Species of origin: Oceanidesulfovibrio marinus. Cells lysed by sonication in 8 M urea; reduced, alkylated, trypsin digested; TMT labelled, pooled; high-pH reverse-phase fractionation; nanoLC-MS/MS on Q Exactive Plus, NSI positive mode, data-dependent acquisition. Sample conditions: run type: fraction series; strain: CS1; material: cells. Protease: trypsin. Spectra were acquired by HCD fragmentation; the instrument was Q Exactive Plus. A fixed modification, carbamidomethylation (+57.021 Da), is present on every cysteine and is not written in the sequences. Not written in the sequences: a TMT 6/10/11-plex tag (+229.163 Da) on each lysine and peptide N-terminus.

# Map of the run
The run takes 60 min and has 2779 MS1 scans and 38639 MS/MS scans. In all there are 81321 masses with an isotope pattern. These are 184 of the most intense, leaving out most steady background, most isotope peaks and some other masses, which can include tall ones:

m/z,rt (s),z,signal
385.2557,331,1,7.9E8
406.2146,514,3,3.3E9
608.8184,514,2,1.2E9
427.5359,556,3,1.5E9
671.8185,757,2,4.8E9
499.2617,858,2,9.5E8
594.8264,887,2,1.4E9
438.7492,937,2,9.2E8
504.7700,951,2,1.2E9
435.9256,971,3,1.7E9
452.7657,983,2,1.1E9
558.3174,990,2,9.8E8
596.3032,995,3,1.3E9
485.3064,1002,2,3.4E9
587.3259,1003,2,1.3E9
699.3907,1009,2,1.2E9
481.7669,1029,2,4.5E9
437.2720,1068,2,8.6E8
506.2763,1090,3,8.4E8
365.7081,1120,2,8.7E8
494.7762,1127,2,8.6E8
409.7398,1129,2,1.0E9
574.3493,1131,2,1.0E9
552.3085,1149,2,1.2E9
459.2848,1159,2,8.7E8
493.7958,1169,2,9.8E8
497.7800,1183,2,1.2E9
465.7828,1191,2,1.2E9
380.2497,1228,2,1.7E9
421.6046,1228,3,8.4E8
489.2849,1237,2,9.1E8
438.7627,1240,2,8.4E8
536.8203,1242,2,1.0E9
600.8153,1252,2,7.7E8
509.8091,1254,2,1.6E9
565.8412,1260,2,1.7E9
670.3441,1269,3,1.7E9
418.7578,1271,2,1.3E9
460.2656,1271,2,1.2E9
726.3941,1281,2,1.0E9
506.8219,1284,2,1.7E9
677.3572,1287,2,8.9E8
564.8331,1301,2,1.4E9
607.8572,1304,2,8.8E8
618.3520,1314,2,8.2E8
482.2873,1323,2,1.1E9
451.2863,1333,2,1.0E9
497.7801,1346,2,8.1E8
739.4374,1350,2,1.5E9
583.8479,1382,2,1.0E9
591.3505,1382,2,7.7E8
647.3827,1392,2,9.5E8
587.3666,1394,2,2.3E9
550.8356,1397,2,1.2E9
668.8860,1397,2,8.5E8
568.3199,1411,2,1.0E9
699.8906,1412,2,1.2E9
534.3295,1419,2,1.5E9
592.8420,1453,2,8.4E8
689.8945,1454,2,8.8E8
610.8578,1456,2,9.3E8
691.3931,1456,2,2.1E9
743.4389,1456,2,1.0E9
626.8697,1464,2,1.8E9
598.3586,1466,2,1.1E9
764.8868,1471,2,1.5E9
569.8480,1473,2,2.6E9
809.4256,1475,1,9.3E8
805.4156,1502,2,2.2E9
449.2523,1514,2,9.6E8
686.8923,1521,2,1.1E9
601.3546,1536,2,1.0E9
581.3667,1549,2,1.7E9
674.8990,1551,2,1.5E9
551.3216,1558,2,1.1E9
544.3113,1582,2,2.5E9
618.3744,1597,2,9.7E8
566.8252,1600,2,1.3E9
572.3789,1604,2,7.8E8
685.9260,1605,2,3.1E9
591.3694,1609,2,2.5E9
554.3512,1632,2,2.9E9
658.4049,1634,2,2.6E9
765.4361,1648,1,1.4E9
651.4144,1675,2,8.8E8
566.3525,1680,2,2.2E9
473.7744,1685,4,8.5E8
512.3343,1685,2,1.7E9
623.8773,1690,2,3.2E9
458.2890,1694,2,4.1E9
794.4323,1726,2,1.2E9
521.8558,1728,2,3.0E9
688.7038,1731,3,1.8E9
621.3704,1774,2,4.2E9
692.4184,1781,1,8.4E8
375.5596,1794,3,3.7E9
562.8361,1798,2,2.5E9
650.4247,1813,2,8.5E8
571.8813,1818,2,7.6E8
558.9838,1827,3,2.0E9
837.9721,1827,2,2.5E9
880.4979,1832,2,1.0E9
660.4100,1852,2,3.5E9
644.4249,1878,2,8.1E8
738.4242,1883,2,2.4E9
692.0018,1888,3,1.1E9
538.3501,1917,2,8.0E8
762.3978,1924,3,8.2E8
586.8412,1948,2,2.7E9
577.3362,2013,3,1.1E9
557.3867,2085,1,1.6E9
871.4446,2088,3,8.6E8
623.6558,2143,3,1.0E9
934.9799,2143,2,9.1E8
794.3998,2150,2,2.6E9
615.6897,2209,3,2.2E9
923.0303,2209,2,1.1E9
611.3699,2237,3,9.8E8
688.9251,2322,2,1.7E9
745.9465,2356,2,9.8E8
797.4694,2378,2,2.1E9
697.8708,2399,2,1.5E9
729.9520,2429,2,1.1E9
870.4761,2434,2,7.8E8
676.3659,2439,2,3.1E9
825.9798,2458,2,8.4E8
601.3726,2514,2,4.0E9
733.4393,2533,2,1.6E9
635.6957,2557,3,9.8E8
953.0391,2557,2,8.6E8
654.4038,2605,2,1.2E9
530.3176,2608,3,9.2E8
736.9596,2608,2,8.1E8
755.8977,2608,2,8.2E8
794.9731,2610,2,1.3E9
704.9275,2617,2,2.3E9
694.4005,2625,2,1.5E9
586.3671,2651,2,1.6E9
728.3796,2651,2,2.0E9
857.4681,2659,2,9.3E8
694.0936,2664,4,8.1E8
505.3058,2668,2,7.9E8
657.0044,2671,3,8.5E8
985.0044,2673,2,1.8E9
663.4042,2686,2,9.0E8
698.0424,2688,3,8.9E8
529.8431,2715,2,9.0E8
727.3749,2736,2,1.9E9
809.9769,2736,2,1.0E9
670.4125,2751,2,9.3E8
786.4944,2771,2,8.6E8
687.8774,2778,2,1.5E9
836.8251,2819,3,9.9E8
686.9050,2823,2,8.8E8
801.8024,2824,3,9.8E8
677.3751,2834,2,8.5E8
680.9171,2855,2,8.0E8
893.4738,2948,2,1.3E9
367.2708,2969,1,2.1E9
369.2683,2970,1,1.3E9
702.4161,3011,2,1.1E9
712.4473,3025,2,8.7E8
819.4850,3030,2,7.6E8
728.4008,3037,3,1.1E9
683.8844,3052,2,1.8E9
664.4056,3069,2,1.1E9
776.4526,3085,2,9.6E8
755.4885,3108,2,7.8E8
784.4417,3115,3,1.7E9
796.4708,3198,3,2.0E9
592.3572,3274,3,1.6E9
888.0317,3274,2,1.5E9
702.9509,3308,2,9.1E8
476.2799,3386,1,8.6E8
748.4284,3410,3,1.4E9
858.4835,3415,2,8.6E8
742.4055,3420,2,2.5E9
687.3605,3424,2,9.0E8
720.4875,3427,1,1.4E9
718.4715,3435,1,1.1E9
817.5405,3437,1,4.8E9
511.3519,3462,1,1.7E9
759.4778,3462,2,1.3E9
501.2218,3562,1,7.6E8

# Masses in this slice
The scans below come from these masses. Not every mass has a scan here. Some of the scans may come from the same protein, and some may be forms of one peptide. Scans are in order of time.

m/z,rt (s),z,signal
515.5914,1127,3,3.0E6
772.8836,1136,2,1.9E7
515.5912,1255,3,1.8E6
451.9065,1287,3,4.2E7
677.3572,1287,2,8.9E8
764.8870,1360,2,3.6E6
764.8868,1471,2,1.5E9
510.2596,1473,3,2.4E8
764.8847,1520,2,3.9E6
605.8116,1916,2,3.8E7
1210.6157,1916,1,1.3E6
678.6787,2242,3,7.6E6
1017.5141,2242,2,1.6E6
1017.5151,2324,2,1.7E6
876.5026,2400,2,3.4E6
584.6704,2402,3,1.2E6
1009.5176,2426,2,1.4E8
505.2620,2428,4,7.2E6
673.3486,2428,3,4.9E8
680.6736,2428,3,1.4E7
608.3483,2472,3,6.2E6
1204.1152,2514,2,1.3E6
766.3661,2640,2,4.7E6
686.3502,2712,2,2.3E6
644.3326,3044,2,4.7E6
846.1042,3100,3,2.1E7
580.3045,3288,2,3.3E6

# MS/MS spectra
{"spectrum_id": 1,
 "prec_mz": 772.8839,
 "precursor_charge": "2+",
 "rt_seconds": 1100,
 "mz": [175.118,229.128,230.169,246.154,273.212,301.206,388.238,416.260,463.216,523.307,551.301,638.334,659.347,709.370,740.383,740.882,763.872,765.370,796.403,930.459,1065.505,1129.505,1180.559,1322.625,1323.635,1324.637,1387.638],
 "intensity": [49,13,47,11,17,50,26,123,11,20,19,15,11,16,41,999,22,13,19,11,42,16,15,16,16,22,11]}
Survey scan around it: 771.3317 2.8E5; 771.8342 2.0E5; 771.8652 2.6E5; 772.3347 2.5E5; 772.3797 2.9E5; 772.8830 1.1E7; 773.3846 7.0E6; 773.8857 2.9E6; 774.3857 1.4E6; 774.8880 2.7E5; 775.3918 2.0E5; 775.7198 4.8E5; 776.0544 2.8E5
Potential peptides:
1) ASYSASM[Oxidation]ADAVAR (prob. 99%)
From: Glycine betaine/L-proline ABC transporter substrate-binding protein ProX (proX, A0A6P1ZF96)
What each peak is:
y1 +R 175.12
y2 +A 246.15
y4 +AV 416.26
b1 +A 301.21
b2 +S 388.24
b3 +Y 551.30
b4 +S 638.33
b5 +A 709.37
b6 +S 796.40
b9 +M[Oxidation]AD 1129.51
y2-NH3 229.13
y10-CH4SO 930.46
y12-CH4SO 1180.56
b9-CH4SO 1065.51
a1 273.21
a3 523.31
parent-CH4SO++ 740.88
parent-H2O++ 763.87
tag ion 230.17

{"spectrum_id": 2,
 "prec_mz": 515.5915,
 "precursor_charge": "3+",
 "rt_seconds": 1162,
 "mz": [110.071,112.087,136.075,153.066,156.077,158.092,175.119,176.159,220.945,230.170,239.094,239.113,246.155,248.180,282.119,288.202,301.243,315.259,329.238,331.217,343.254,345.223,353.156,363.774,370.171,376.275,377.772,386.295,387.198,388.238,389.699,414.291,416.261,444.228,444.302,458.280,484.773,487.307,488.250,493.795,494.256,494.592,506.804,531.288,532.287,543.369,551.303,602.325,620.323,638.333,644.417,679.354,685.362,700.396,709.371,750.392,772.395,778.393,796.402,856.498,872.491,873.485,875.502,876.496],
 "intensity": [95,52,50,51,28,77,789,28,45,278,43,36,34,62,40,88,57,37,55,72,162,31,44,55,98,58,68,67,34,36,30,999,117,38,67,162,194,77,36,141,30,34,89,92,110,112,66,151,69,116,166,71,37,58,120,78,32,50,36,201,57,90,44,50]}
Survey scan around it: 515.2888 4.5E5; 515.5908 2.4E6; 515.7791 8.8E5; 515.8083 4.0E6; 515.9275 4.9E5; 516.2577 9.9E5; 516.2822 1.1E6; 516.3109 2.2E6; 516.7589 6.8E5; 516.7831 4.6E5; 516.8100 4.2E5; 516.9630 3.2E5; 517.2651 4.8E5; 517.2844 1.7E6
Same neutral mass as scan 1, at another charge. Recurring here: scan 1's b2, b3, b4, b5, b6, y1, y2 and y4.
Potential peptides:
1) ASYSASM[Oxidation]ADAVAR (prob. 99%)
From: Glycine betaine/L-proline ABC transporter substrate-binding protein ProX (proX, A0A6P1ZF96)
What each peak is:
y1 +R 175.12
y2 +A 246.16
y3 +V 345.22
y4 +A 416.26
y5 +D 531.29
y6 +A 602.33
b2 +AS 388.24
b3 +Y 551.30
b4 +S 638.33
b5 +A 709.37
b6 +S 796.40
y1-NH3 158.09
y7-CH4SO 685.36
y8-CH4SO 772.40
b4-H2O 620.32
b6-H2O 778.39
parent-CH4SO+++ 494.26
Imm-R-NH3 112.09
Imm-Y 136.08
tag ion 230.17
parent-CH4SO+++ 13C 494.59

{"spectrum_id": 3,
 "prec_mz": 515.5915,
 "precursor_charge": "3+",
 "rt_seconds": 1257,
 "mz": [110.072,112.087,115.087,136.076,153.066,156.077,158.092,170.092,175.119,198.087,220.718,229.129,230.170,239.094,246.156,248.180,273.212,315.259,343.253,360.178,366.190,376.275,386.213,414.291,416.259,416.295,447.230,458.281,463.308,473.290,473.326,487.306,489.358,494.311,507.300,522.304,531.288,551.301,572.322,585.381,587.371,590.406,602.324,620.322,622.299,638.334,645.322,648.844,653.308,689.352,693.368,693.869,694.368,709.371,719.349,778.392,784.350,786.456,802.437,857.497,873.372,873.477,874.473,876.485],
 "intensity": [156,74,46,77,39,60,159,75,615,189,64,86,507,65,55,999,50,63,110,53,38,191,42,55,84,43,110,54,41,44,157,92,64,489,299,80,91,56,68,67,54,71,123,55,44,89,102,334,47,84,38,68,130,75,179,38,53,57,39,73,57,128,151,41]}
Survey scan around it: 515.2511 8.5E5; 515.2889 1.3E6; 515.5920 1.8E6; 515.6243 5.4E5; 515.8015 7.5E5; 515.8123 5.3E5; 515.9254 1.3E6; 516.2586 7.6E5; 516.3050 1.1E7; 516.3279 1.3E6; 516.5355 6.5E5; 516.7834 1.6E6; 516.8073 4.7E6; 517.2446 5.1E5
Same precursor as scan 2, but 2 min later. Recurring here: that scan's b3, b4, b5, y1, y2, y4, y5 and y6.
Potential peptides:
1) ASYSASM[Oxidation]ADAVAR (prob. 99%)
From: Glycine betaine/L-proline ABC transporter substrate-binding protein ProX (proX, A0A6P1ZF96)
What each peak is:
y1 +R 175.12
y2 +A 246.16
y4 +AV 416.26
y5 +D 531.29
y6 +A 602.32
b3 +ASY 551.30
b4 +S 638.33
b5 +A 709.37
y1-NH3 158.09
y2-NH3 229.13
b4-H2O 620.32
b6-H2O 778.39
a1 273.21
Imm-R-NH3 112.09
Imm-Y 136.08
tag ion 230.17

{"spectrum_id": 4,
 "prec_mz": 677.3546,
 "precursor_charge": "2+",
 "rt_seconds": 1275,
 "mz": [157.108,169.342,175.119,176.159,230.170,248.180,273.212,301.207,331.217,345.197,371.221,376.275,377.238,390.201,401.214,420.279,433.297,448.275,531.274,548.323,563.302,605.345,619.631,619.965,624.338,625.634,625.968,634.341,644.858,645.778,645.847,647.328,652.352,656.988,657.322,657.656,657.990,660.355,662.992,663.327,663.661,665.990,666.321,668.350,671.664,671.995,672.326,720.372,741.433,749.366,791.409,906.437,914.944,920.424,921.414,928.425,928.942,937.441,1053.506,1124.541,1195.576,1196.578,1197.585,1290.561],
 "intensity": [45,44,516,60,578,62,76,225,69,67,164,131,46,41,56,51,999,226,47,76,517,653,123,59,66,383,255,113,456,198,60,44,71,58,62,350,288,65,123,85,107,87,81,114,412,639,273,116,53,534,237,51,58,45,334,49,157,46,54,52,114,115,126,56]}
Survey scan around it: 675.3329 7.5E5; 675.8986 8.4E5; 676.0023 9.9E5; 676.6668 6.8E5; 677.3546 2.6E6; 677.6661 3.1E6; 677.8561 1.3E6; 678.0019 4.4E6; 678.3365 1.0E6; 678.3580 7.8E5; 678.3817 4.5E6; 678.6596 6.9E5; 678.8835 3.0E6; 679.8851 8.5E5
Potential peptides:
1) AFDAN[Deamidated]GDGK (prob. 99%)
From: Glycine betaine/L-proline ABC transporter substrate-binding protein ProX (proX, A0A6P1ZF96)
What each peak is:
y1 +K 376.28
y2 +G 433.30
y3 +D 548.32
y4 +G 605.35
y5 +N[Deamidated] 720.37
y6 +A 791.41
y7 +D 906.44
y8 +F 1053.51
b1 +A 301.21
b2 +F 448.28
b3 +D 563.30
b4 +A 634.34
b5 +N[Deamidated] 749.37
b7 +GD 921.41
a1 273.21
a2 420.28
parent-H2O++ 668.35
tag ion 230.17

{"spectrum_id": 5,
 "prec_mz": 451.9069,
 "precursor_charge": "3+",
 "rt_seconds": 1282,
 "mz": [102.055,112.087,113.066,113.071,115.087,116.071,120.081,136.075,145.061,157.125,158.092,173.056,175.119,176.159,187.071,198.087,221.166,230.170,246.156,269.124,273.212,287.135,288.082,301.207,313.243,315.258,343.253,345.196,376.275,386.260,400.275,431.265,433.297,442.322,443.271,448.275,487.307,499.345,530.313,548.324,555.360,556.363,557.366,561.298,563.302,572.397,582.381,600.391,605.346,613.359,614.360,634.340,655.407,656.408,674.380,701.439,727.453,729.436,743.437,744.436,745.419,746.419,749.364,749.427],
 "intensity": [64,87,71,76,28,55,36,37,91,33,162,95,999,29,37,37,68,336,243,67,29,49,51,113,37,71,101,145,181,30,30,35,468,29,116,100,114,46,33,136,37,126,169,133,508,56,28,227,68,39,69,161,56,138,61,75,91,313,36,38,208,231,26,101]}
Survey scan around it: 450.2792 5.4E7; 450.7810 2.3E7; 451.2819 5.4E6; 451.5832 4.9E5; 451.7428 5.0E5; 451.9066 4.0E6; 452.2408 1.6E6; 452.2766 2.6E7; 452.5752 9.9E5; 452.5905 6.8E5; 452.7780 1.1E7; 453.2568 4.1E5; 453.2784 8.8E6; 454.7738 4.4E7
The same neutral mass as scan 4, at another charge and at about the same time. Shared peaks include that scan's b2, b3, b4, b5, y1, y2, y3 and y4.
Potential peptides:
1) AFDAN[Deamidated]GDGK (prob. 99%)
From: Glycine betaine/L-proline ABC transporter substrate-binding protein ProX (proX, A0A6P1ZF96)
What each peak is:
y1 +K 376.28
y2 +G 433.30
y3 +D 548.32
y4 +G 605.35
b1 +A 301.21
b2 +F 448.28
b3 +D 563.30
b4 +A 634.34
b5 +N[Deamidated] 749.36
y3-H2O 530.31
a1 273.21
N[Deamidated]GD internal 288.08
Imm-F 120.08
tag ion 230.17

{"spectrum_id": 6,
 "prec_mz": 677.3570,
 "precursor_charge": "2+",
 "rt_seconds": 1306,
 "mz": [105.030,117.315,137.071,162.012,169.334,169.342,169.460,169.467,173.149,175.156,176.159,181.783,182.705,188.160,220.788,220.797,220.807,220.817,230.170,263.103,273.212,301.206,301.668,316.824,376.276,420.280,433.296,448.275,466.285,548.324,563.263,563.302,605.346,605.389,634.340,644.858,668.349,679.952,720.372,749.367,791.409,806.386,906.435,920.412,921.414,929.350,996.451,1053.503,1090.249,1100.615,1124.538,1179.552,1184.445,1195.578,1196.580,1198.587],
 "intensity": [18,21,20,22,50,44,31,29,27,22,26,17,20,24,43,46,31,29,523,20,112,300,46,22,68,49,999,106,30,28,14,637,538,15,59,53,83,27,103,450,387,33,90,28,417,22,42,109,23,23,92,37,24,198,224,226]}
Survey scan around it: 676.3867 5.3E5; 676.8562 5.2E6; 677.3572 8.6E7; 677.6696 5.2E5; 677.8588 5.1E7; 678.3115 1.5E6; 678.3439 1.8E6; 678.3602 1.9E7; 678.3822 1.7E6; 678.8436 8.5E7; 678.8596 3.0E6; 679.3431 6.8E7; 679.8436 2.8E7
The same neutral mass as scan 5, in a different charge state and at about the same time. Shared peaks include that scan's b2, b3, b4, b5, y1, y2, y3 and y4.
Potential peptides:
1) AFDAN[Deamidated]GDGK (prob. 99%)
From: Glycine betaine/L-proline ABC transporter substrate-binding protein ProX (proX, A0A6P1ZF96)
What each peak is:
y1 +K 376.28
y2 +G 433.30
y3 +D 548.32
y4 +G 605.35
y5 +N[Deamidated] 720.37
y6 +A 791.41
y7 +D 906.44
y8 +F 1053.50
b1 +A 301.21
b2 +F 448.28
b3 +D 563.30
b4 +A 634.34
b5 +N[Deamidated] 749.37
b6 +G 806.39
b7 +D 921.41
a1 273.21
a2 420.28
parent-H2O++ 668.35
FD internal 263.10
tag ion 230.17

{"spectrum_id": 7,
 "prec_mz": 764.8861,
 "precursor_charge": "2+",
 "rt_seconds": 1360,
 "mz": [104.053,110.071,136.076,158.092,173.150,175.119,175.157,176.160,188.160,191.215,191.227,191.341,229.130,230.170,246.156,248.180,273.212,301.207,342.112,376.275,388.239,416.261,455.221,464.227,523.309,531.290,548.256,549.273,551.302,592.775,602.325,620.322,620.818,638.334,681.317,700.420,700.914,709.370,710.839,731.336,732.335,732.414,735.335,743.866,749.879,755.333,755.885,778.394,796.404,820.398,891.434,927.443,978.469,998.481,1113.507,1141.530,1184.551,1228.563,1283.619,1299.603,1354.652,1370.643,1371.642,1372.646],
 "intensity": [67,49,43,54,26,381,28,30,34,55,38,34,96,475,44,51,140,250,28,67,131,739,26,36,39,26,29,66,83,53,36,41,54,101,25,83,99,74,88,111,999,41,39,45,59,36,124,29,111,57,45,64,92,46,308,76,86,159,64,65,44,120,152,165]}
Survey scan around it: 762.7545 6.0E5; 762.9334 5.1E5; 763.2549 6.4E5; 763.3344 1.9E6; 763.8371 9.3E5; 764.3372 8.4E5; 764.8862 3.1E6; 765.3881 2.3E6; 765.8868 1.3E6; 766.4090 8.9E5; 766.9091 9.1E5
Against scan 2, the neutral mass is about 16.00 Da lighter. Shared peaks include that scan's b4, b5, b6, y1, y2, y4, y5 and y6.
Potential peptides:
1) ASYSASMADAVAR (prob. 99%)
From: Glycine betaine/L-proline ABC transporter substrate-binding protein ProX (proX, A0A6P1ZF96)
What each peak is:
y1 +R 175.12
y2 +A 246.16
y4 +AV 416.26
y5 +D 531.29
y6 +A 602.33
y8 +SM 820.40
y9 +A 891.43
y10 +S 978.47
y11 +Y 1141.53
y12 +S 1228.56
b1 +A 301.21
b2 +S 388.24
b3 +Y 551.30
b4 +S 638.33
b5 +A 709.37
b6 +S 796.40
b7 +M 927.44
b8 +A 998.48
b9 +D 1113.51
b10 +A 1184.55
b11 +V 1283.62
b12 +A 1354.65
y1-NH3 158.09
y2-NH3 229.13
b4-H2O 620.32
b6-H2O 778.39
a1 273.21
a3 523.31
parent-H2O++ 755.89
Imm-M 104.05
Imm-Y 136.08
tag ion 230.17

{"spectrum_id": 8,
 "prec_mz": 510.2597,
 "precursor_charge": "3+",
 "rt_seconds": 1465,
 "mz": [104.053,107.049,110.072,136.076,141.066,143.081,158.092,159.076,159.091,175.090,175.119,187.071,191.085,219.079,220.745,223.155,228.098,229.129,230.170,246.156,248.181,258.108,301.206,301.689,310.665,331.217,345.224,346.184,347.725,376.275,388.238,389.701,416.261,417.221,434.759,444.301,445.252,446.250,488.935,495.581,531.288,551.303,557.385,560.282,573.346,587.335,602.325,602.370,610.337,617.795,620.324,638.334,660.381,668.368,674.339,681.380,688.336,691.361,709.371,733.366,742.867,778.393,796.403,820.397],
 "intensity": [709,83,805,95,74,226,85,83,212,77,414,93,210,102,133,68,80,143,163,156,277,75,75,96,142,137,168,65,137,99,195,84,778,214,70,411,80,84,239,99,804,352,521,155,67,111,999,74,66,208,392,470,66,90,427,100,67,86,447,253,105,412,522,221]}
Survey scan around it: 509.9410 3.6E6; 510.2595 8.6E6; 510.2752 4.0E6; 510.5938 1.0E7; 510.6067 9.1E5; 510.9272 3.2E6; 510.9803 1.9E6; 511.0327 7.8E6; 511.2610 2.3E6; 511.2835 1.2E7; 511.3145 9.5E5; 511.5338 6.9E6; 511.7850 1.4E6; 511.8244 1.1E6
The same neutral mass as scan 7, at another charge, but 2 min later. Recurring here: that scan's b5, b6, y1, y2, y4, y5, y6 and y8.
Potential peptides:
1) ASYSASMADAVAR (prob. 99%)
From: Glycine betaine/L-proline ABC transporter substrate-binding protein ProX (proX, A0A6P1ZF96)
What each peak is:
y1 +R 175.12
y2 +A 246.16
y3 +V 345.22
y4 +A 416.26
y5 +D 531.29
y6 +A 602.33
y7 +M 733.37
y8 +S 820.40
b1 +A 301.21
b2 +S 388.24
b3 +Y 551.30
b4 +S 638.33
b5 +A 709.37
b6 +S 796.40
y1-NH3 158.09
y2-NH3 229.13
b4-H2O 620.32
b5-H2O 691.36
b6-H2O 778.39
a4 610.34
a5 681.38
SA-H2O internal 141.07
SA internal 159.08
AD internal 187.07
SM-CO internal 191.09
SM internal 219.08
ADA internal 258.11
Imm-M 104.05
Imm-Y 136.08
tag ion 230.17

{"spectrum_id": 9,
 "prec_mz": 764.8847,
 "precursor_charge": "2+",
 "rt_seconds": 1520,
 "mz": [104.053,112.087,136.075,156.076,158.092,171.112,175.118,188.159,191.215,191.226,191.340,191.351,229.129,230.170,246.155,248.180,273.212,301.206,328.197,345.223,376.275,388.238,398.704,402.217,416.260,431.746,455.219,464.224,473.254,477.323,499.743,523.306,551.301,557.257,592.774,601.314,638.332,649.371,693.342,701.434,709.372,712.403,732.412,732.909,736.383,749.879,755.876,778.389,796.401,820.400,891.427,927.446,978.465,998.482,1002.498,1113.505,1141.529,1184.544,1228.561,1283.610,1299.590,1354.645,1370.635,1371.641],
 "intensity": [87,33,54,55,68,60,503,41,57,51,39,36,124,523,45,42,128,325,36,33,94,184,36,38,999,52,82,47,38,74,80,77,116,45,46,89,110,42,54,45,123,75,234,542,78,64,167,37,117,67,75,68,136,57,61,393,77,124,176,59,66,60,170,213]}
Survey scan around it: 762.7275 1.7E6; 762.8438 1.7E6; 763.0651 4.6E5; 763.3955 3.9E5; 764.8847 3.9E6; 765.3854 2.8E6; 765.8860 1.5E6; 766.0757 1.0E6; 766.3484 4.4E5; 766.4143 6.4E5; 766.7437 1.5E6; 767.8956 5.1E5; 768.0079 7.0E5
Same neutral mass as scan 8, at another charge. Recurring here: scan 8's b4, b5, b6, y1, y2, y3, y4 and y8.
Potential peptides:
1) ASYSASMADAVAR (prob. 99%)
From: Glycine betaine/L-proline ABC transporter substrate-binding protein ProX (proX, A0A6P1ZF96)
What each peak is:
y1 +R 175.12
y2 +A 246.16
y3 +V 345.22
y4 +A 416.26
y8 820.40
y9 +A 891.43
y10 +S 978.47
y11 +Y 1141.53
y12 +S 1228.56
b1 +A 301.21
b2 +S 388.24
b3 +Y 551.30
b4 +S 638.33
b5 +A 709.37
b6 +S 796.40
b7 +M 927.45
b8 +A 998.48
b9 +D 1113.51
b10 +A 1184.54
b11 +V 1283.61
b12 +A 1354.65
y1-NH3 158.09
y2-NH3 229.13
y3-NH3 328.20
b6-H2O 778.39
a1 273.21
a3 523.31
parent-H2O++ 755.88
AV internal 171.11
Imm-M 104.05
Imm-R-NH3 112.09
Imm-Y 136.08
tag ion 230.17

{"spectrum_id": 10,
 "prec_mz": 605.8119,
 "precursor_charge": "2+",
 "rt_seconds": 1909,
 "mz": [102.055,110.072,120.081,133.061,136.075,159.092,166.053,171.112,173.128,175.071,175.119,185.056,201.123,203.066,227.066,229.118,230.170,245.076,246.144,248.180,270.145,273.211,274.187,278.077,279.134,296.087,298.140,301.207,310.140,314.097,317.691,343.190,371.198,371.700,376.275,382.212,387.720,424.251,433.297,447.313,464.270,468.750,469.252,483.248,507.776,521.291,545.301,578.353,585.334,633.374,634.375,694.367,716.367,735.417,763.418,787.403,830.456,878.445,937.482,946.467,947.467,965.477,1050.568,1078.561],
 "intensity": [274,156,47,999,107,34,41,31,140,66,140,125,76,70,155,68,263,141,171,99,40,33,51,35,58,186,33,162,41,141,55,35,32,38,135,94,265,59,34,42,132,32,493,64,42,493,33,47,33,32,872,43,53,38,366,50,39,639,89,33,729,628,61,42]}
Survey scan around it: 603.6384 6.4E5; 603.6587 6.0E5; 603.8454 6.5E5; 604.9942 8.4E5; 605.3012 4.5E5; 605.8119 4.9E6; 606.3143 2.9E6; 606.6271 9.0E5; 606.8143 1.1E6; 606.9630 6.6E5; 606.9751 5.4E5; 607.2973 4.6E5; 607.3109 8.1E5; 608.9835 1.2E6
Potential peptides:
1) AYGLEDSIN (prob. 99%)
From: Glycine betaine/L-proline ABC transporter substrate-binding protein ProX (proX, A0A6P1ZF96)
What each peak is:
y1 +N 133.06
y2 +I 246.14
b1 +A 301.21
b2 +Y 464.27
b3 +G 521.29
b4 +L 634.38
b5 +E 763.42
b6 +D 878.45
b7 +S 965.48
b8 +I 1078.56
y2-NH3 229.12
b7-H2O 947.47
a1 273.21
a7 937.48
a8 1050.57
GL internal 171.11
SI-CO internal 173.13
DS-CO internal 175.07
DS-H2O internal 185.06
SI internal 201.12
DS internal 203.07
ED-H2O internal 227.07
ED internal 245.08
Imm-E 102.06
Imm-Y 136.08
tag ion 230.17

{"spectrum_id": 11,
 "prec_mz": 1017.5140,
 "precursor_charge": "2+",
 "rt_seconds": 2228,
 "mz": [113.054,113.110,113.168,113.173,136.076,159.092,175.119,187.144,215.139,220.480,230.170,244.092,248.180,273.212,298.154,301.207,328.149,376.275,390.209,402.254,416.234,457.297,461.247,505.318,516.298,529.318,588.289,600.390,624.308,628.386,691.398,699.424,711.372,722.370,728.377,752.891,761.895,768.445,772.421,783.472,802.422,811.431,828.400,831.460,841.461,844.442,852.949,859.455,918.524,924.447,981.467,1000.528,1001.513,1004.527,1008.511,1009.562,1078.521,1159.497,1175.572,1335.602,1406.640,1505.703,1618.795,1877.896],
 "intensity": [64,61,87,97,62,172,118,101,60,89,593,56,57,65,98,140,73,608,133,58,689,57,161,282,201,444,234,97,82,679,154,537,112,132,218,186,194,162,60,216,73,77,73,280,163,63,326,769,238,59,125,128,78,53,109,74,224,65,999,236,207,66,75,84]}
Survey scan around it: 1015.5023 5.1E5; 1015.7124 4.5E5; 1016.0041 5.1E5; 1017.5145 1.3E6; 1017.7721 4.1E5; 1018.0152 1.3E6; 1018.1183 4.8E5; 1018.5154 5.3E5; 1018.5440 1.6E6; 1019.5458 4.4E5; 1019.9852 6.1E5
Potential peptides:
1) ADLVACPPGW[Oxidation]GCEK (prob. 90%)
From: Glycine betaine/L-proline ABC transporter substrate-binding protein ProX (proX, A0A6P1ZF96)
What each peak is:
y1 +K 376.28
y2 +E 505.32
y4 +GC 722.37
y5 +W[Oxidation] 924.45
y6 +G 981.47
y7 +P 1078.52
y8 +P 1175.57
y8++ 588.29
y9 +C 1335.60
y10 +A 1406.64
y11 +V 1505.70
y12 +L 1618.80
b1 +A 301.21
b2 +D 416.23
b3 +L 529.32
b4 +V 628.39
b5 +A 699.42
b6 +C 859.46
a1 273.21
a4 600.39
a6 831.46
parent-H2O++ 1008.51
Imm-W 159.09
tag ion 230.17

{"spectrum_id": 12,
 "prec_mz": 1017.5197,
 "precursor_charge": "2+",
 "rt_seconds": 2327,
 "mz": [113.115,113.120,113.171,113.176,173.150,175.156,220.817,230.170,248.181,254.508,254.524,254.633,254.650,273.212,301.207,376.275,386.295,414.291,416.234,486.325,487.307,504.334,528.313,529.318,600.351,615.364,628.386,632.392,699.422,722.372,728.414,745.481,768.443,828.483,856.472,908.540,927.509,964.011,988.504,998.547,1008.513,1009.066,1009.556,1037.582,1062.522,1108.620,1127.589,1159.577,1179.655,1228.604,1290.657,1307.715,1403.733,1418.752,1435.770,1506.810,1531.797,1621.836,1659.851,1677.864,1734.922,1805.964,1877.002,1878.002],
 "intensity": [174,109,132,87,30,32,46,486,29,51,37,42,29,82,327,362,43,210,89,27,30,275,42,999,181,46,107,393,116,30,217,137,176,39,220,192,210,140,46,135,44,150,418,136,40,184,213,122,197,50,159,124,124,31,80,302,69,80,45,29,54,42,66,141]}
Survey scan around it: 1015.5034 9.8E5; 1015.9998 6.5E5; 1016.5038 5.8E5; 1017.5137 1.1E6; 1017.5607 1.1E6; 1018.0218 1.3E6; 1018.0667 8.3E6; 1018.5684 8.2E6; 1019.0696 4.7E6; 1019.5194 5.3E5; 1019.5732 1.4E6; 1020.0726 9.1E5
Potential peptides:
1) ADLVACPPGW[Oxidation]GCEK (prob. 20%)
2) ADLVACP[Oxidation]PGWGCEK (prob. 10%)
3) ADLVACPP[Oxidation]GWGCEK (prob. 5%)
4) other (prob. 65%)
The site of the modification is ambiguous.
From: Glycine betaine/L-proline ABC transporter substrate-binding protein ProX (proX, A0A6P1ZF96), if the peptide is right
What each peak is, taking the likeliest candidate:
y1 +K 376.28
y4 +GCE 722.37
b1 +A 301.21
b2 +D 416.23
b3 +L 529.32
b4 +V 628.39
b5 +A 699.42
y2-H2O 487.31
a1 273.21
parent-H2O++ 1008.51
tag ion 230.17

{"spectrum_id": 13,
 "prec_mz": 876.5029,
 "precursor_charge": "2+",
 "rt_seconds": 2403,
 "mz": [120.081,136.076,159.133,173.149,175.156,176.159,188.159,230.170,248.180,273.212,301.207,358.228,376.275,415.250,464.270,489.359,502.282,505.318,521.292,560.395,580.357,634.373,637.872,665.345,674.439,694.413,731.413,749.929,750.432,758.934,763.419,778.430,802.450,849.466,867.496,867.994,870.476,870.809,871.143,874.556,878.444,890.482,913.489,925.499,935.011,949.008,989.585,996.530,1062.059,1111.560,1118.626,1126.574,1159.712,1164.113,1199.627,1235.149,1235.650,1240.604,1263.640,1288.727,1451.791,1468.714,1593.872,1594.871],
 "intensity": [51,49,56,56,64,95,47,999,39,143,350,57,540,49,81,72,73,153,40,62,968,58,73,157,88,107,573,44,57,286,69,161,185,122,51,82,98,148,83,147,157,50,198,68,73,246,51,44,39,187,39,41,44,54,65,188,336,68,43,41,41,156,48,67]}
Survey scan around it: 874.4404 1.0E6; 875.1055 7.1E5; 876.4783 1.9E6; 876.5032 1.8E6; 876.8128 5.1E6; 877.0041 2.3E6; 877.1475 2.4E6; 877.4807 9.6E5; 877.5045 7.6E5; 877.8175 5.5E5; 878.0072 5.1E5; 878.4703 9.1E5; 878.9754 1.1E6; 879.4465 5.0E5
Relative to scan 10, this peptide measures about 541.38 Da heavier. Shared peaks include scan 10's b1, b2, b3, b4, b5 and b6. Shifted by that mass: that scan's y1 to 674.44 (y4 here).
Potential peptides:
1) AYGLEDSINAIK (prob. 99%)
From: Glycine betaine/L-proline ABC transporter substrate-binding protein ProX (proX, A0A6P1ZF96)
What each peak is:
y1 +K 376.28
y2 +I 489.36
y3 +A 560.40
y4 +N 674.44
y6 +SI 874.56
y7 +D 989.59
y8 +E 1118.63
y10 +GL 1288.73
y11 +Y 1451.79
b1 +A 301.21
b2 +Y 464.27
b3 +G 521.29
b4 +L 634.37
b5 +E 763.42
b6 +D 878.44
b10 1263.64
a1 273.21
a10 1235.65
parent-H2O++ 867.50
parent-NH3++ 867.99
Imm-Y 136.08
tag ion 230.17
Looks chimeric with: AGGSYIAFDEIDKAPEEK (3+, m/z 876.48): b2 358.23, b3 415.25, b4 502.28, y2 505.32, b5 665.35, y4 731.41, b6 778.43, y5 802.45, b7 849.47, b8 996.53, b9 1111.56, y6 1159.71, b10 1240.60, b12 1468.71

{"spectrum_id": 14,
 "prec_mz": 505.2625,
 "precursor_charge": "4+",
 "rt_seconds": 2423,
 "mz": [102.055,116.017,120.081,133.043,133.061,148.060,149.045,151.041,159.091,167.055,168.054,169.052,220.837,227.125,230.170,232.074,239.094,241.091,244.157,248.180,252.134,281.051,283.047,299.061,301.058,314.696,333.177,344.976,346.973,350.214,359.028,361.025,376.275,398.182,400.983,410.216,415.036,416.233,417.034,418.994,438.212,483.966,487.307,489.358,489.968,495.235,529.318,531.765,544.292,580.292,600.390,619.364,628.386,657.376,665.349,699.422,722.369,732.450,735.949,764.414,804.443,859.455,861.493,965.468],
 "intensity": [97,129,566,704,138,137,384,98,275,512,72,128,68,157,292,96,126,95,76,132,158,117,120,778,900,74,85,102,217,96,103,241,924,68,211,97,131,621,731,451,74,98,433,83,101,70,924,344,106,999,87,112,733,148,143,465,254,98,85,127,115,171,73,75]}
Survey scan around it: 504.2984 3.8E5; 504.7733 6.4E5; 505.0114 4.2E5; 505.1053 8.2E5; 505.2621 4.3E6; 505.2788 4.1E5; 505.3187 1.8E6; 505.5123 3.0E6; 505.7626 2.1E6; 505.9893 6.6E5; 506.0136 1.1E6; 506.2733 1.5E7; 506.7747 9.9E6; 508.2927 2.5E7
Relative to scan 11, this peptide measures about 15.99 Da lighter. Recurring here: scan 11's b2, b3, b4, b5, b6, y1 and y4. Shifted by that mass, divided by the ion's charge: that scan's y6 to 965.47, y8++ to 580.29.
Potential peptides:
1) ADLVACPPGWGCEK (prob. 99%)
From: Glycine betaine/L-proline ABC transporter substrate-binding protein ProX (proX, A0A6P1ZF96)
What each peak is:
y1 +K 376.28
y3 +CE 665.35
y3++ 333.18
y4 +G 722.37
y6 +GW 965.47
y7++ +P 531.77
y8++ +P 580.29
b2 +AD 416.23
b3 +L 529.32
b4 +V 628.39
b5 +A 699.42
b6 +C 859.46
y2-H2O 487.31
y2-H2O++ 244.16
a4 600.39
PPG internal 252.13
PGWG internal 398.18
PPGW internal 438.21
PPGWG internal 495.24
Imm-E 102.06
Imm-C(cam) 133.04
Imm-W 159.09
tag ion 230.17

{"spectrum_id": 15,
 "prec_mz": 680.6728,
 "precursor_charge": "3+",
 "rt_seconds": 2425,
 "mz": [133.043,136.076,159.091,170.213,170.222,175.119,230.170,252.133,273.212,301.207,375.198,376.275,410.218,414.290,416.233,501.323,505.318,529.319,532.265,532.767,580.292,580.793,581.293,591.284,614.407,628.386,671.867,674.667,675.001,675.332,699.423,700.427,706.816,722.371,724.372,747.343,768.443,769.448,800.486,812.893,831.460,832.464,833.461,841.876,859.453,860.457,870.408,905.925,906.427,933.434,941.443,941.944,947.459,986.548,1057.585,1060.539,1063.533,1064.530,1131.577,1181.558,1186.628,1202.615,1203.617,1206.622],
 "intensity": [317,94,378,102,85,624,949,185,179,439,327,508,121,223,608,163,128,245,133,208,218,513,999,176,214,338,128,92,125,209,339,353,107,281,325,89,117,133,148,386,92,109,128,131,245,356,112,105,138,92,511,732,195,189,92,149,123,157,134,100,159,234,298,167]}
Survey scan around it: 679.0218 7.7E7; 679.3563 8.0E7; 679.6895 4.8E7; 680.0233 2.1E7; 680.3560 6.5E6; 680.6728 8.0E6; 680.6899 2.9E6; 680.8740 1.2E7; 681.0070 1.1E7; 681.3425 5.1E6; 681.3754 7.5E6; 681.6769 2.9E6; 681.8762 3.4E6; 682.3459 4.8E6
Potential peptides: no peptide assigned

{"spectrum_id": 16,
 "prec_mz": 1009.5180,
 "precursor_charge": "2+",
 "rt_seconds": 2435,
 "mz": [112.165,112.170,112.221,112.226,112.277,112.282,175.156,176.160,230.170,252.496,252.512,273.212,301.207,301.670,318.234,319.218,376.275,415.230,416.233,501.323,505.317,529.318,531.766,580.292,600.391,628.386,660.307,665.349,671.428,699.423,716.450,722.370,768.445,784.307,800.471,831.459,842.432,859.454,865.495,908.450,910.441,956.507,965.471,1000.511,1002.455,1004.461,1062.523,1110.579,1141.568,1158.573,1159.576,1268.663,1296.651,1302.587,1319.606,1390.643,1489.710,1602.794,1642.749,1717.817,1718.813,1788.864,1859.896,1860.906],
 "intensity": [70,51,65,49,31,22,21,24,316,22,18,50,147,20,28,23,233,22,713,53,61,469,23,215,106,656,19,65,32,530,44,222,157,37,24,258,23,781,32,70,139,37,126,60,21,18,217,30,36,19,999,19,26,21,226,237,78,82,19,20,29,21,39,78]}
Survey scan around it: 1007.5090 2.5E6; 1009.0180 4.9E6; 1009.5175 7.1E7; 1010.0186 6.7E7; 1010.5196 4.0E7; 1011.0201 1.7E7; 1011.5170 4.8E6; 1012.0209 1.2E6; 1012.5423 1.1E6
The same neutral mass as scan 14, at another charge and at about the same time. Shared peaks include that scan's b5, b6, y1, y3, y4, y6, y7++ and y8++.
Potential peptides:
1) ADLVACPPGWGCEK (prob. 99%)
From: Glycine betaine/L-proline ABC transporter substrate-binding protein ProX (proX, A0A6P1ZF96)
What each peak is:
y1 +K 376.28
y2 +E 505.32
y3 +C 665.35
y4 +G 722.37
y5 +W 908.45
y6 +G 965.47
y7 +P 1062.52
y7++ 531.77
y8 +P 1159.58
y8++ 580.29
y9 +C 1319.61
y9++ 660.31
y10 +A 1390.64
y11 +V 1489.71
y12 +L 1602.79
y13 +D 1717.82
b1 +A 301.21
b2 +D 416.23
b3 +L 529.32
b4 +V 628.39
b5 +A 699.42
b6 +C 859.45
b7 +P 956.51
b9 +PG 1110.58
b10 +W 1296.65
b13 +GCE 1642.75
y8-H2O 1141.57
y9-NH3 1302.59
a1 273.21
a3 501.32
a4 600.39
a5 671.43
a6 831.46
a10 1268.66
parent-H2O++ 1000.51
tag ion 230.17
y13 13C 1718.81

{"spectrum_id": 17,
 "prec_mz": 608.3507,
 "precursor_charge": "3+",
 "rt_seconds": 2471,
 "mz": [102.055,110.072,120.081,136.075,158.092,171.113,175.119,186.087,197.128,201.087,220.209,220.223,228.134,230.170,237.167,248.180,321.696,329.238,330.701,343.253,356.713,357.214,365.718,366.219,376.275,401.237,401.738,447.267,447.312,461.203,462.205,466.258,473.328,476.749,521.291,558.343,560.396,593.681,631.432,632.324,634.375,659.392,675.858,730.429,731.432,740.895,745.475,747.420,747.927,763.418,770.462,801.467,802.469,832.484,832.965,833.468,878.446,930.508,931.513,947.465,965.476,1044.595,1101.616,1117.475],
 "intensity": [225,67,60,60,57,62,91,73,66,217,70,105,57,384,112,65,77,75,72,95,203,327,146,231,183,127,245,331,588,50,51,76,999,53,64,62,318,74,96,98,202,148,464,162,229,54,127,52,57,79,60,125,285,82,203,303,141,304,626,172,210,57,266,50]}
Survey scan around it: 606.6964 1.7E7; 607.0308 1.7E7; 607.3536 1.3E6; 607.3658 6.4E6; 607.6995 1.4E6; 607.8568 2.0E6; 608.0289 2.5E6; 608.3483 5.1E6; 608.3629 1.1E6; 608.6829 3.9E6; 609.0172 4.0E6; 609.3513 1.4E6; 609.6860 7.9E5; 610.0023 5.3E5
Compared with scan 13, this peptide measures about 71.04 Da heavier. The peaks in common include scan 13's b3, b4, b5 and b6. Shifted by that mass: that scan's y1 to 447.31 (y2 here), y2 to 560.40 (y3 here), y3 to 631.43 (y4 here), y4 to 745.48 (y5 here).
Potential peptides:
1) AYGLEDSINAIKA (prob. 99%)
From: Glycine betaine/L-proline ABC transporter substrate-binding protein ProX (proX, A0A6P1ZF96)
What each peak is:
y2 +KA 447.31
y3 +I 560.40
y4 +A 631.43
y5 +N 745.48
b3 +AYG 521.29
b4 +L 634.38
b5 +E 763.42
b6 +D 878.45
b7 +S 965.48
b7-H2O 947.47
Imm-E 102.06
Imm-Y 136.08
tag ion 230.17

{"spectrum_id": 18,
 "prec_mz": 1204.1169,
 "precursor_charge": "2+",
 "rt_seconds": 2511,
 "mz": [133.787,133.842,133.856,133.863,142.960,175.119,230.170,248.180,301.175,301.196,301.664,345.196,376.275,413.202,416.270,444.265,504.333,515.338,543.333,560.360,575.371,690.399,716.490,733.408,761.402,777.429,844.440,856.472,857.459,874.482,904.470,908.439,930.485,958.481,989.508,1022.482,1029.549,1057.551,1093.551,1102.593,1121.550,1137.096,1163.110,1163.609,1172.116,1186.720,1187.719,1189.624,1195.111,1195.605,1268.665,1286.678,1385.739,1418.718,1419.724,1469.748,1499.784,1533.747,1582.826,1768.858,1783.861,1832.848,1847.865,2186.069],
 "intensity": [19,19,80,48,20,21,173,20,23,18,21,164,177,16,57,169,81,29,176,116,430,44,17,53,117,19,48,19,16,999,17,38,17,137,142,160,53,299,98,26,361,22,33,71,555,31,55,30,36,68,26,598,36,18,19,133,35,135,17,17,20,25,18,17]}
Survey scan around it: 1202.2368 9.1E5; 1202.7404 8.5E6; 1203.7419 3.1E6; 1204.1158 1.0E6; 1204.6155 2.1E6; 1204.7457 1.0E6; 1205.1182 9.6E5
Potential peptides:
1) DVVW[Dioxidation]M[Oxidation]NVPSIDPSDAQK (prob. 90%)
From: Glycine betaine/L-proline ABC transporter substrate-binding protein ProX (proX, A0A6P1ZF96)
What each peak is:
y1 +K 376.28
y2 +Q 504.33
y3 +A 575.37
y4 +D 690.40
y5 +S 777.43
y6 +P 874.48
y7 +D 989.51
y8 +I 1102.59
y9 +S 1189.62
y10 +P 1286.68
y11 +V 1385.74
y12 +N 1499.78
b1 +D 345.20
b2 +V 444.27
b3 +V 543.33
b4 +W[Dioxidation] 761.40
b5 +M[Oxidation] 908.44
b6 +N 1022.48
b7 +V 1121.55
b10 +PSI 1418.72
b11 +D 1533.75
b14 +PSD 1832.85
y6-H2O 856.47
y6-NH3 857.46
y10-H2O 1268.67
y13-CH4SO 1582.83
y14-NH3 1847.87
b5-CH4SO 844.44
b6-CH4SO 958.48
b7-CH4SO 1057.55
b11-CH4SO 1469.75
b14-CH4SO 1768.86
a2 416.27
a3 515.34
a4 733.41
a7 1093.55
parent-CH4SO++ 1172.12
parent-H2O++ 1195.11
parent-NH3++ 1195.61
PSID internal 413.20
tag ion 230.17
b10 13C 1419.72

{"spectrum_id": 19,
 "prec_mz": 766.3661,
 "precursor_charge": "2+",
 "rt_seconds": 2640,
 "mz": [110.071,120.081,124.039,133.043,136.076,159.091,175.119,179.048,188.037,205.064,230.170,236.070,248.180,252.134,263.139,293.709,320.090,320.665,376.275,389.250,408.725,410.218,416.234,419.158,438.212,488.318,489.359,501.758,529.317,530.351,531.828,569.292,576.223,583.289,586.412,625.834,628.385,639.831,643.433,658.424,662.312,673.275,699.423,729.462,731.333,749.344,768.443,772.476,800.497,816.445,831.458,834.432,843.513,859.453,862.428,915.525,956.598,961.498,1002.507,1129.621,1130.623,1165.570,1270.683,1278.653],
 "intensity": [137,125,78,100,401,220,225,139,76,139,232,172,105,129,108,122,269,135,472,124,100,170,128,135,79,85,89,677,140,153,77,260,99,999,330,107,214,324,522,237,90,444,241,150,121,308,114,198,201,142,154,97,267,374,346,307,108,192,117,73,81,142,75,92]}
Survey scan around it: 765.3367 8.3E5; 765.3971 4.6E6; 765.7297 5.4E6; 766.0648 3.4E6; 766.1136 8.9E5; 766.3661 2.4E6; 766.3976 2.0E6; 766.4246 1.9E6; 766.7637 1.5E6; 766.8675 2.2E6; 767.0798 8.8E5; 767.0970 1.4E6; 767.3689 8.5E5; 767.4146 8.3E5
Compared with scan 14, the neutral mass is about 486.30 Da lighter. Recurring here: that scan's b2, b3, b4, b5 and b6. Shifted by that mass: that scan's y3 to 179.05 (y1 here), y4 to 236.07 (y2 here).
Potential peptides:
1) ADLVACPPGWGC (prob. 99%)
From: Glycine betaine/L-proline ABC transporter substrate-binding protein ProX (proX, A0A6P1ZF96)
What each peak is:
y1 +C 179.05
y2 +G 236.07
y5 +PGW 576.22
y6 +P 673.28
b2 +AD 416.23
b3 +L 529.32
b4 +V 628.39
b5 +A 699.42
b6 +C 859.45
b10-H2O 1278.65
a6 831.46
Imm-C(cam) 133.04
Imm-W 159.09
tag ion 230.17

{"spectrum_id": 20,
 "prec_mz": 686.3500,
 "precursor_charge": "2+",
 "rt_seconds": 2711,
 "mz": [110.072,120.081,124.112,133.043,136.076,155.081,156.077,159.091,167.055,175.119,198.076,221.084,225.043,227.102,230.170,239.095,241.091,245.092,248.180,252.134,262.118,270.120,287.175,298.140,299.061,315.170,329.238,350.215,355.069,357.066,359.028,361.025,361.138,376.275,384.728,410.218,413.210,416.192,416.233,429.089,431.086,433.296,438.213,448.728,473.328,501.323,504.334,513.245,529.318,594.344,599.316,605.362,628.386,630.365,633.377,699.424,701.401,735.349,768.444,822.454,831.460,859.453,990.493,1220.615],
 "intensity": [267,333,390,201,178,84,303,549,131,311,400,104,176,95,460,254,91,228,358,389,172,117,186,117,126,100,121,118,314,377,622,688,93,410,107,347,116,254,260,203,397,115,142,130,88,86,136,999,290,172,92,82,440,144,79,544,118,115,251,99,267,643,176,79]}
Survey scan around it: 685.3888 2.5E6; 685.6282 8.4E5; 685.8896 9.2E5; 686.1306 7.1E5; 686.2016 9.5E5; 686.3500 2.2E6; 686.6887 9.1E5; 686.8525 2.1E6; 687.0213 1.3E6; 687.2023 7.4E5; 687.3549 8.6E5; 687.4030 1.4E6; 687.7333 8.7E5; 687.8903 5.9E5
Against scan 19, the neutral mass is about 160.03 Da lighter. Shared peaks include scan 19's b2, b3, b4, b5 and b6. Moved by the same mass: scan 19's y5 to 416.19 (y4 here), y6 to 513.25 (y5 here).
Potential peptides:
1) ADLVACPPGWG (prob. 99%)
From: Glycine betaine/L-proline ABC transporter substrate-binding protein ProX (proX, A0A6P1ZF96)
What each peak is:
y2 +WG 262.12
y4 +PG 416.19
y5 +P 513.25
b2 +AD 416.23
b3 +L 529.32
b4 +V 628.39
b5 +A 699.42
b6 +C 859.45
a3 501.32
a6 831.46
PPG internal 252.13
PPGW internal 438.21
Imm-C(cam) 133.04
Imm-W 159.09
tag ion 230.17

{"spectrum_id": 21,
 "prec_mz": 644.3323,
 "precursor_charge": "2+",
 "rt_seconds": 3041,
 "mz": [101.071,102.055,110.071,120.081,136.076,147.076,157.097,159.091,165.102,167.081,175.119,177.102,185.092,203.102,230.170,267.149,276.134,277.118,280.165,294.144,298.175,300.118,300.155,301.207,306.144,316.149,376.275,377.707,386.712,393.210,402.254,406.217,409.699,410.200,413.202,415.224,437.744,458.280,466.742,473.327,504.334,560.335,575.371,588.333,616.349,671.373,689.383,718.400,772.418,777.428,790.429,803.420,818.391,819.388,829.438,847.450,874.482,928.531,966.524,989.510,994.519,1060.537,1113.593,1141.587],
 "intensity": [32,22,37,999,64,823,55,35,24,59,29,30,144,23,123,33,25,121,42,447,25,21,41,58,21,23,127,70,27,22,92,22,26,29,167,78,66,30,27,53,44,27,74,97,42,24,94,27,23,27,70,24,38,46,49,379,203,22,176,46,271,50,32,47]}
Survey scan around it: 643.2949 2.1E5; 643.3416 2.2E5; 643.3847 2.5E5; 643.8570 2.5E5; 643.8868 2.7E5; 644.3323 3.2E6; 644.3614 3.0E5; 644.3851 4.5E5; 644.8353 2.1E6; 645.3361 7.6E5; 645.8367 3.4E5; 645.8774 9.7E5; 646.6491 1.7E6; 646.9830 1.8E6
Potential peptides:
1) ATWTTGFFQ (prob. 99%)
From: Glycine betaine/L-proline ABC transporter substrate-binding protein ProX (proX, A0A6P1ZF96)
What each peak is:
y1 +Q 147.08
y2 +F 294.14
b1 +A 301.21
b2 +T 402.25
b3 +W 588.33
b4 +T 689.38
b5 +T 790.43
b6 +G 847.45
b7 +F 994.52
b8 +F 1141.59
y2-H2O 276.13
y2-NH3 277.12
b4-H2O 671.37
b5-H2O 772.42
b6-H2O 829.44
a3 560.34
a7 966.52
a8 1113.59
TT-H2O internal 185.09
TT internal 203.10
TGF internal 306.14
Imm-Q 101.07
Imm-F 120.08
Imm-W 159.09
tag ion 230.17

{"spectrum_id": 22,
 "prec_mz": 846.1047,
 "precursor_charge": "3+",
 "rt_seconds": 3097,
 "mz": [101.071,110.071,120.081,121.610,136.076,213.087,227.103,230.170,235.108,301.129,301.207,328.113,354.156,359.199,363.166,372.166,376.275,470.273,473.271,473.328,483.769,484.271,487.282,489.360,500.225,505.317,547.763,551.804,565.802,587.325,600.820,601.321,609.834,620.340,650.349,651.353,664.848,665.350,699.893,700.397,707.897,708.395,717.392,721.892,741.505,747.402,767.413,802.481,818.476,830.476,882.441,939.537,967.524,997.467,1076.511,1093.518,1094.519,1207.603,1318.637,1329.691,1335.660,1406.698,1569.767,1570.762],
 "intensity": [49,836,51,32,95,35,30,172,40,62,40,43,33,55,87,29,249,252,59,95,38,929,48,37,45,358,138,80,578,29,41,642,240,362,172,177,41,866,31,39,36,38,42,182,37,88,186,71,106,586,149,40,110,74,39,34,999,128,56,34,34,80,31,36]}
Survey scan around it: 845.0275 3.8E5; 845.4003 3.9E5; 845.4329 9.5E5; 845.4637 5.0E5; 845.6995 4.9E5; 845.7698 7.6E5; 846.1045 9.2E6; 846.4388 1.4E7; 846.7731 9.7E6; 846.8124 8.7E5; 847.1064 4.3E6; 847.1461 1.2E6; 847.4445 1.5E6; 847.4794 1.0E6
Potential peptides:
1) GWFPLHYAQLPDDFDEK (prob. 99%)
From: Glycine betaine/L-proline ABC transporter substrate-binding protein ProX (proX, A0A6P1ZF96)
What each peak is:
y1 +K 376.28
y2 +E 505.32
y4 +FD 767.41
y5 +D 882.44
y6 +D 997.47
y7 +P 1094.52
y7++ 547.76
y8 +L 1207.60
y9 +Q 1335.66
y10 +A 1406.70
y11 +Y 1569.77
b2 +GW 473.27
b3 +F 620.34
b4 +P 717.39
b5 +L 830.48
b6++ +H 484.27
b7++ +Y 565.80
b8++ +A 601.32
b9 +Q 1329.69
b9++ 665.35
b10++ +L 721.89
y7-H2O 1076.51
y9-NH3 1318.64
a5 802.48
PD internal 213.09
YA internal 235.11
HY internal 301.13
PDD internal 328.11
YAQ internal 363.17
HYA internal 372.17
HYAQ internal 500.23
Imm-Q 101.07
Imm-H 110.07
Imm-F 120.08
Imm-Y 136.08
tag ion 230.17
y11 13C 1570.76

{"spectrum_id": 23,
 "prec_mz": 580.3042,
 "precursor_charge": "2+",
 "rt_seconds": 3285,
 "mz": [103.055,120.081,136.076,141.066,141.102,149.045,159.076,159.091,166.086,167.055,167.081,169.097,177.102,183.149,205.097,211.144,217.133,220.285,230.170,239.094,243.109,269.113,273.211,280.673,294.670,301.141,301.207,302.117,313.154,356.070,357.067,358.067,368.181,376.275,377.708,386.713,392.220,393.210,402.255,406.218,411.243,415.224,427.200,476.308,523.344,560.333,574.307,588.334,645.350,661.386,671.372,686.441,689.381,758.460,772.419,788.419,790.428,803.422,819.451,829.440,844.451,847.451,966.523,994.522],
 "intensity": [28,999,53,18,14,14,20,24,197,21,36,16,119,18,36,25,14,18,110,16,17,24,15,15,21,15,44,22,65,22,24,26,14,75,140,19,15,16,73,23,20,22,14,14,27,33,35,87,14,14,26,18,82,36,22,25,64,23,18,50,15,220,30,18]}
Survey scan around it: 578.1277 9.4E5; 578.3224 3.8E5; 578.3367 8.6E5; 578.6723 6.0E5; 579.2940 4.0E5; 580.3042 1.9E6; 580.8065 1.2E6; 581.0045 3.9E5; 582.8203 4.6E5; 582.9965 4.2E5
Against scan 21, the neutral mass is about 128.06 Da lighter. Shared peaks include scan 21's b1, b2, b3, b4, b5, b6 and b7. Moved by the same mass: scan 21's y2 to 166.09 (y1 here).
Potential peptides:
1) ATWTTGFF (prob. 99%)
From: Glycine betaine/L-proline ABC transporter substrate-binding protein ProX (proX, A0A6P1ZF96)
What each peak is:
y1 +F 166.09
y2 +F 313.15
b1 +A 301.21
b2 +T 402.26
b3 +W 588.33
b4 +T 689.38
b5 +T 790.43
b6 +G 847.45
b7 +F 994.52
b4-H2O 671.37
b5-H2O 772.42
b6-H2O 829.44
a1 273.21
a3 560.33
a4 661.39
a6 819.45
a7 966.52
TG-H2O internal 141.07
TG internal 159.08
GF-CO internal 177.10
GF internal 205.10
Imm-F 120.08
Imm-W 159.09
tag ion 230.17

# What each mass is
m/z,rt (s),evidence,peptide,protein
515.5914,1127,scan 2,ASYSASM[Oxidation]ADAVAR,proX
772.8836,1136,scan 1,ASYSASM[Oxidation]ADAVAR,proX
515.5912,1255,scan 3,ASYSASM[Oxidation]ADAVAR,proX
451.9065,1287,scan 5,AFDAN[Deamidated]GDGK,proX
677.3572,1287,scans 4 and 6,AFDAN[Deamidated]GDGK,proX
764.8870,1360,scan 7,ASYSASMADAVAR,proX
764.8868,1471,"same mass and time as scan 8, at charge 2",ASYSASMADAVAR,proX
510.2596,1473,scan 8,ASYSASMADAVAR,proX
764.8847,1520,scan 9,ASYSASMADAVAR,proX
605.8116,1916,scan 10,AYGLEDSIN,proX
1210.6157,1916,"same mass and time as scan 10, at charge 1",AYGLEDSIN,proX
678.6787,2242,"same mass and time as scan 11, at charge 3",ADLVACPPGW[Oxidation]GCEK,proX
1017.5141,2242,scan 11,ADLVACPPGW[Oxidation]GCEK,proX
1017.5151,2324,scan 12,ADLVACPPGW[Oxidation]GCEK (only a guess),"proX, if the peptide is right"
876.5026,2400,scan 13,AYGLEDSINAIK,proX
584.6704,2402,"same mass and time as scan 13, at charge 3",AYGLEDSINAIK,proX
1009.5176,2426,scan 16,ADLVACPPGWGCEK,proX
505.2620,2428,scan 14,ADLVACPPGWGCEK,proX
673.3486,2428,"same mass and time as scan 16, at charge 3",ADLVACPPGWGCEK,proX
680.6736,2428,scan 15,unassigned,-
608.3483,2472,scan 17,AYGLEDSINAIKA,proX
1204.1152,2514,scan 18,DVVW[Dioxidation]M[Oxidation]NVPSIDPSDAQK,proX
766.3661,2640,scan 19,ADLVACPPGWGC,proX
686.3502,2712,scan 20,ADLVACPPGWG,proX
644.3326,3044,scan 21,ATWTTGFFQ,proX
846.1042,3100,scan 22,GWFPLHYAQLPDDFDEK,proX
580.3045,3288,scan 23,ATWTTGFF,proX

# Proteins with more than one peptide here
- Scans 1, 2, 3, 4, 5, 6, 7, 8, 9, 10, 11, 13, 14, 16, 17, 18, 19, 20, 21, 22 and 23: 12 peptides of Glycine betaine/L-proline ABC transporter substrate-binding protein ProX (proX, A0A6P1ZF96). These scans cover residues 39-47, 88-104, 146-168, 176-200 and 226-242 of its 343 residues. Scan 12 may belong here too.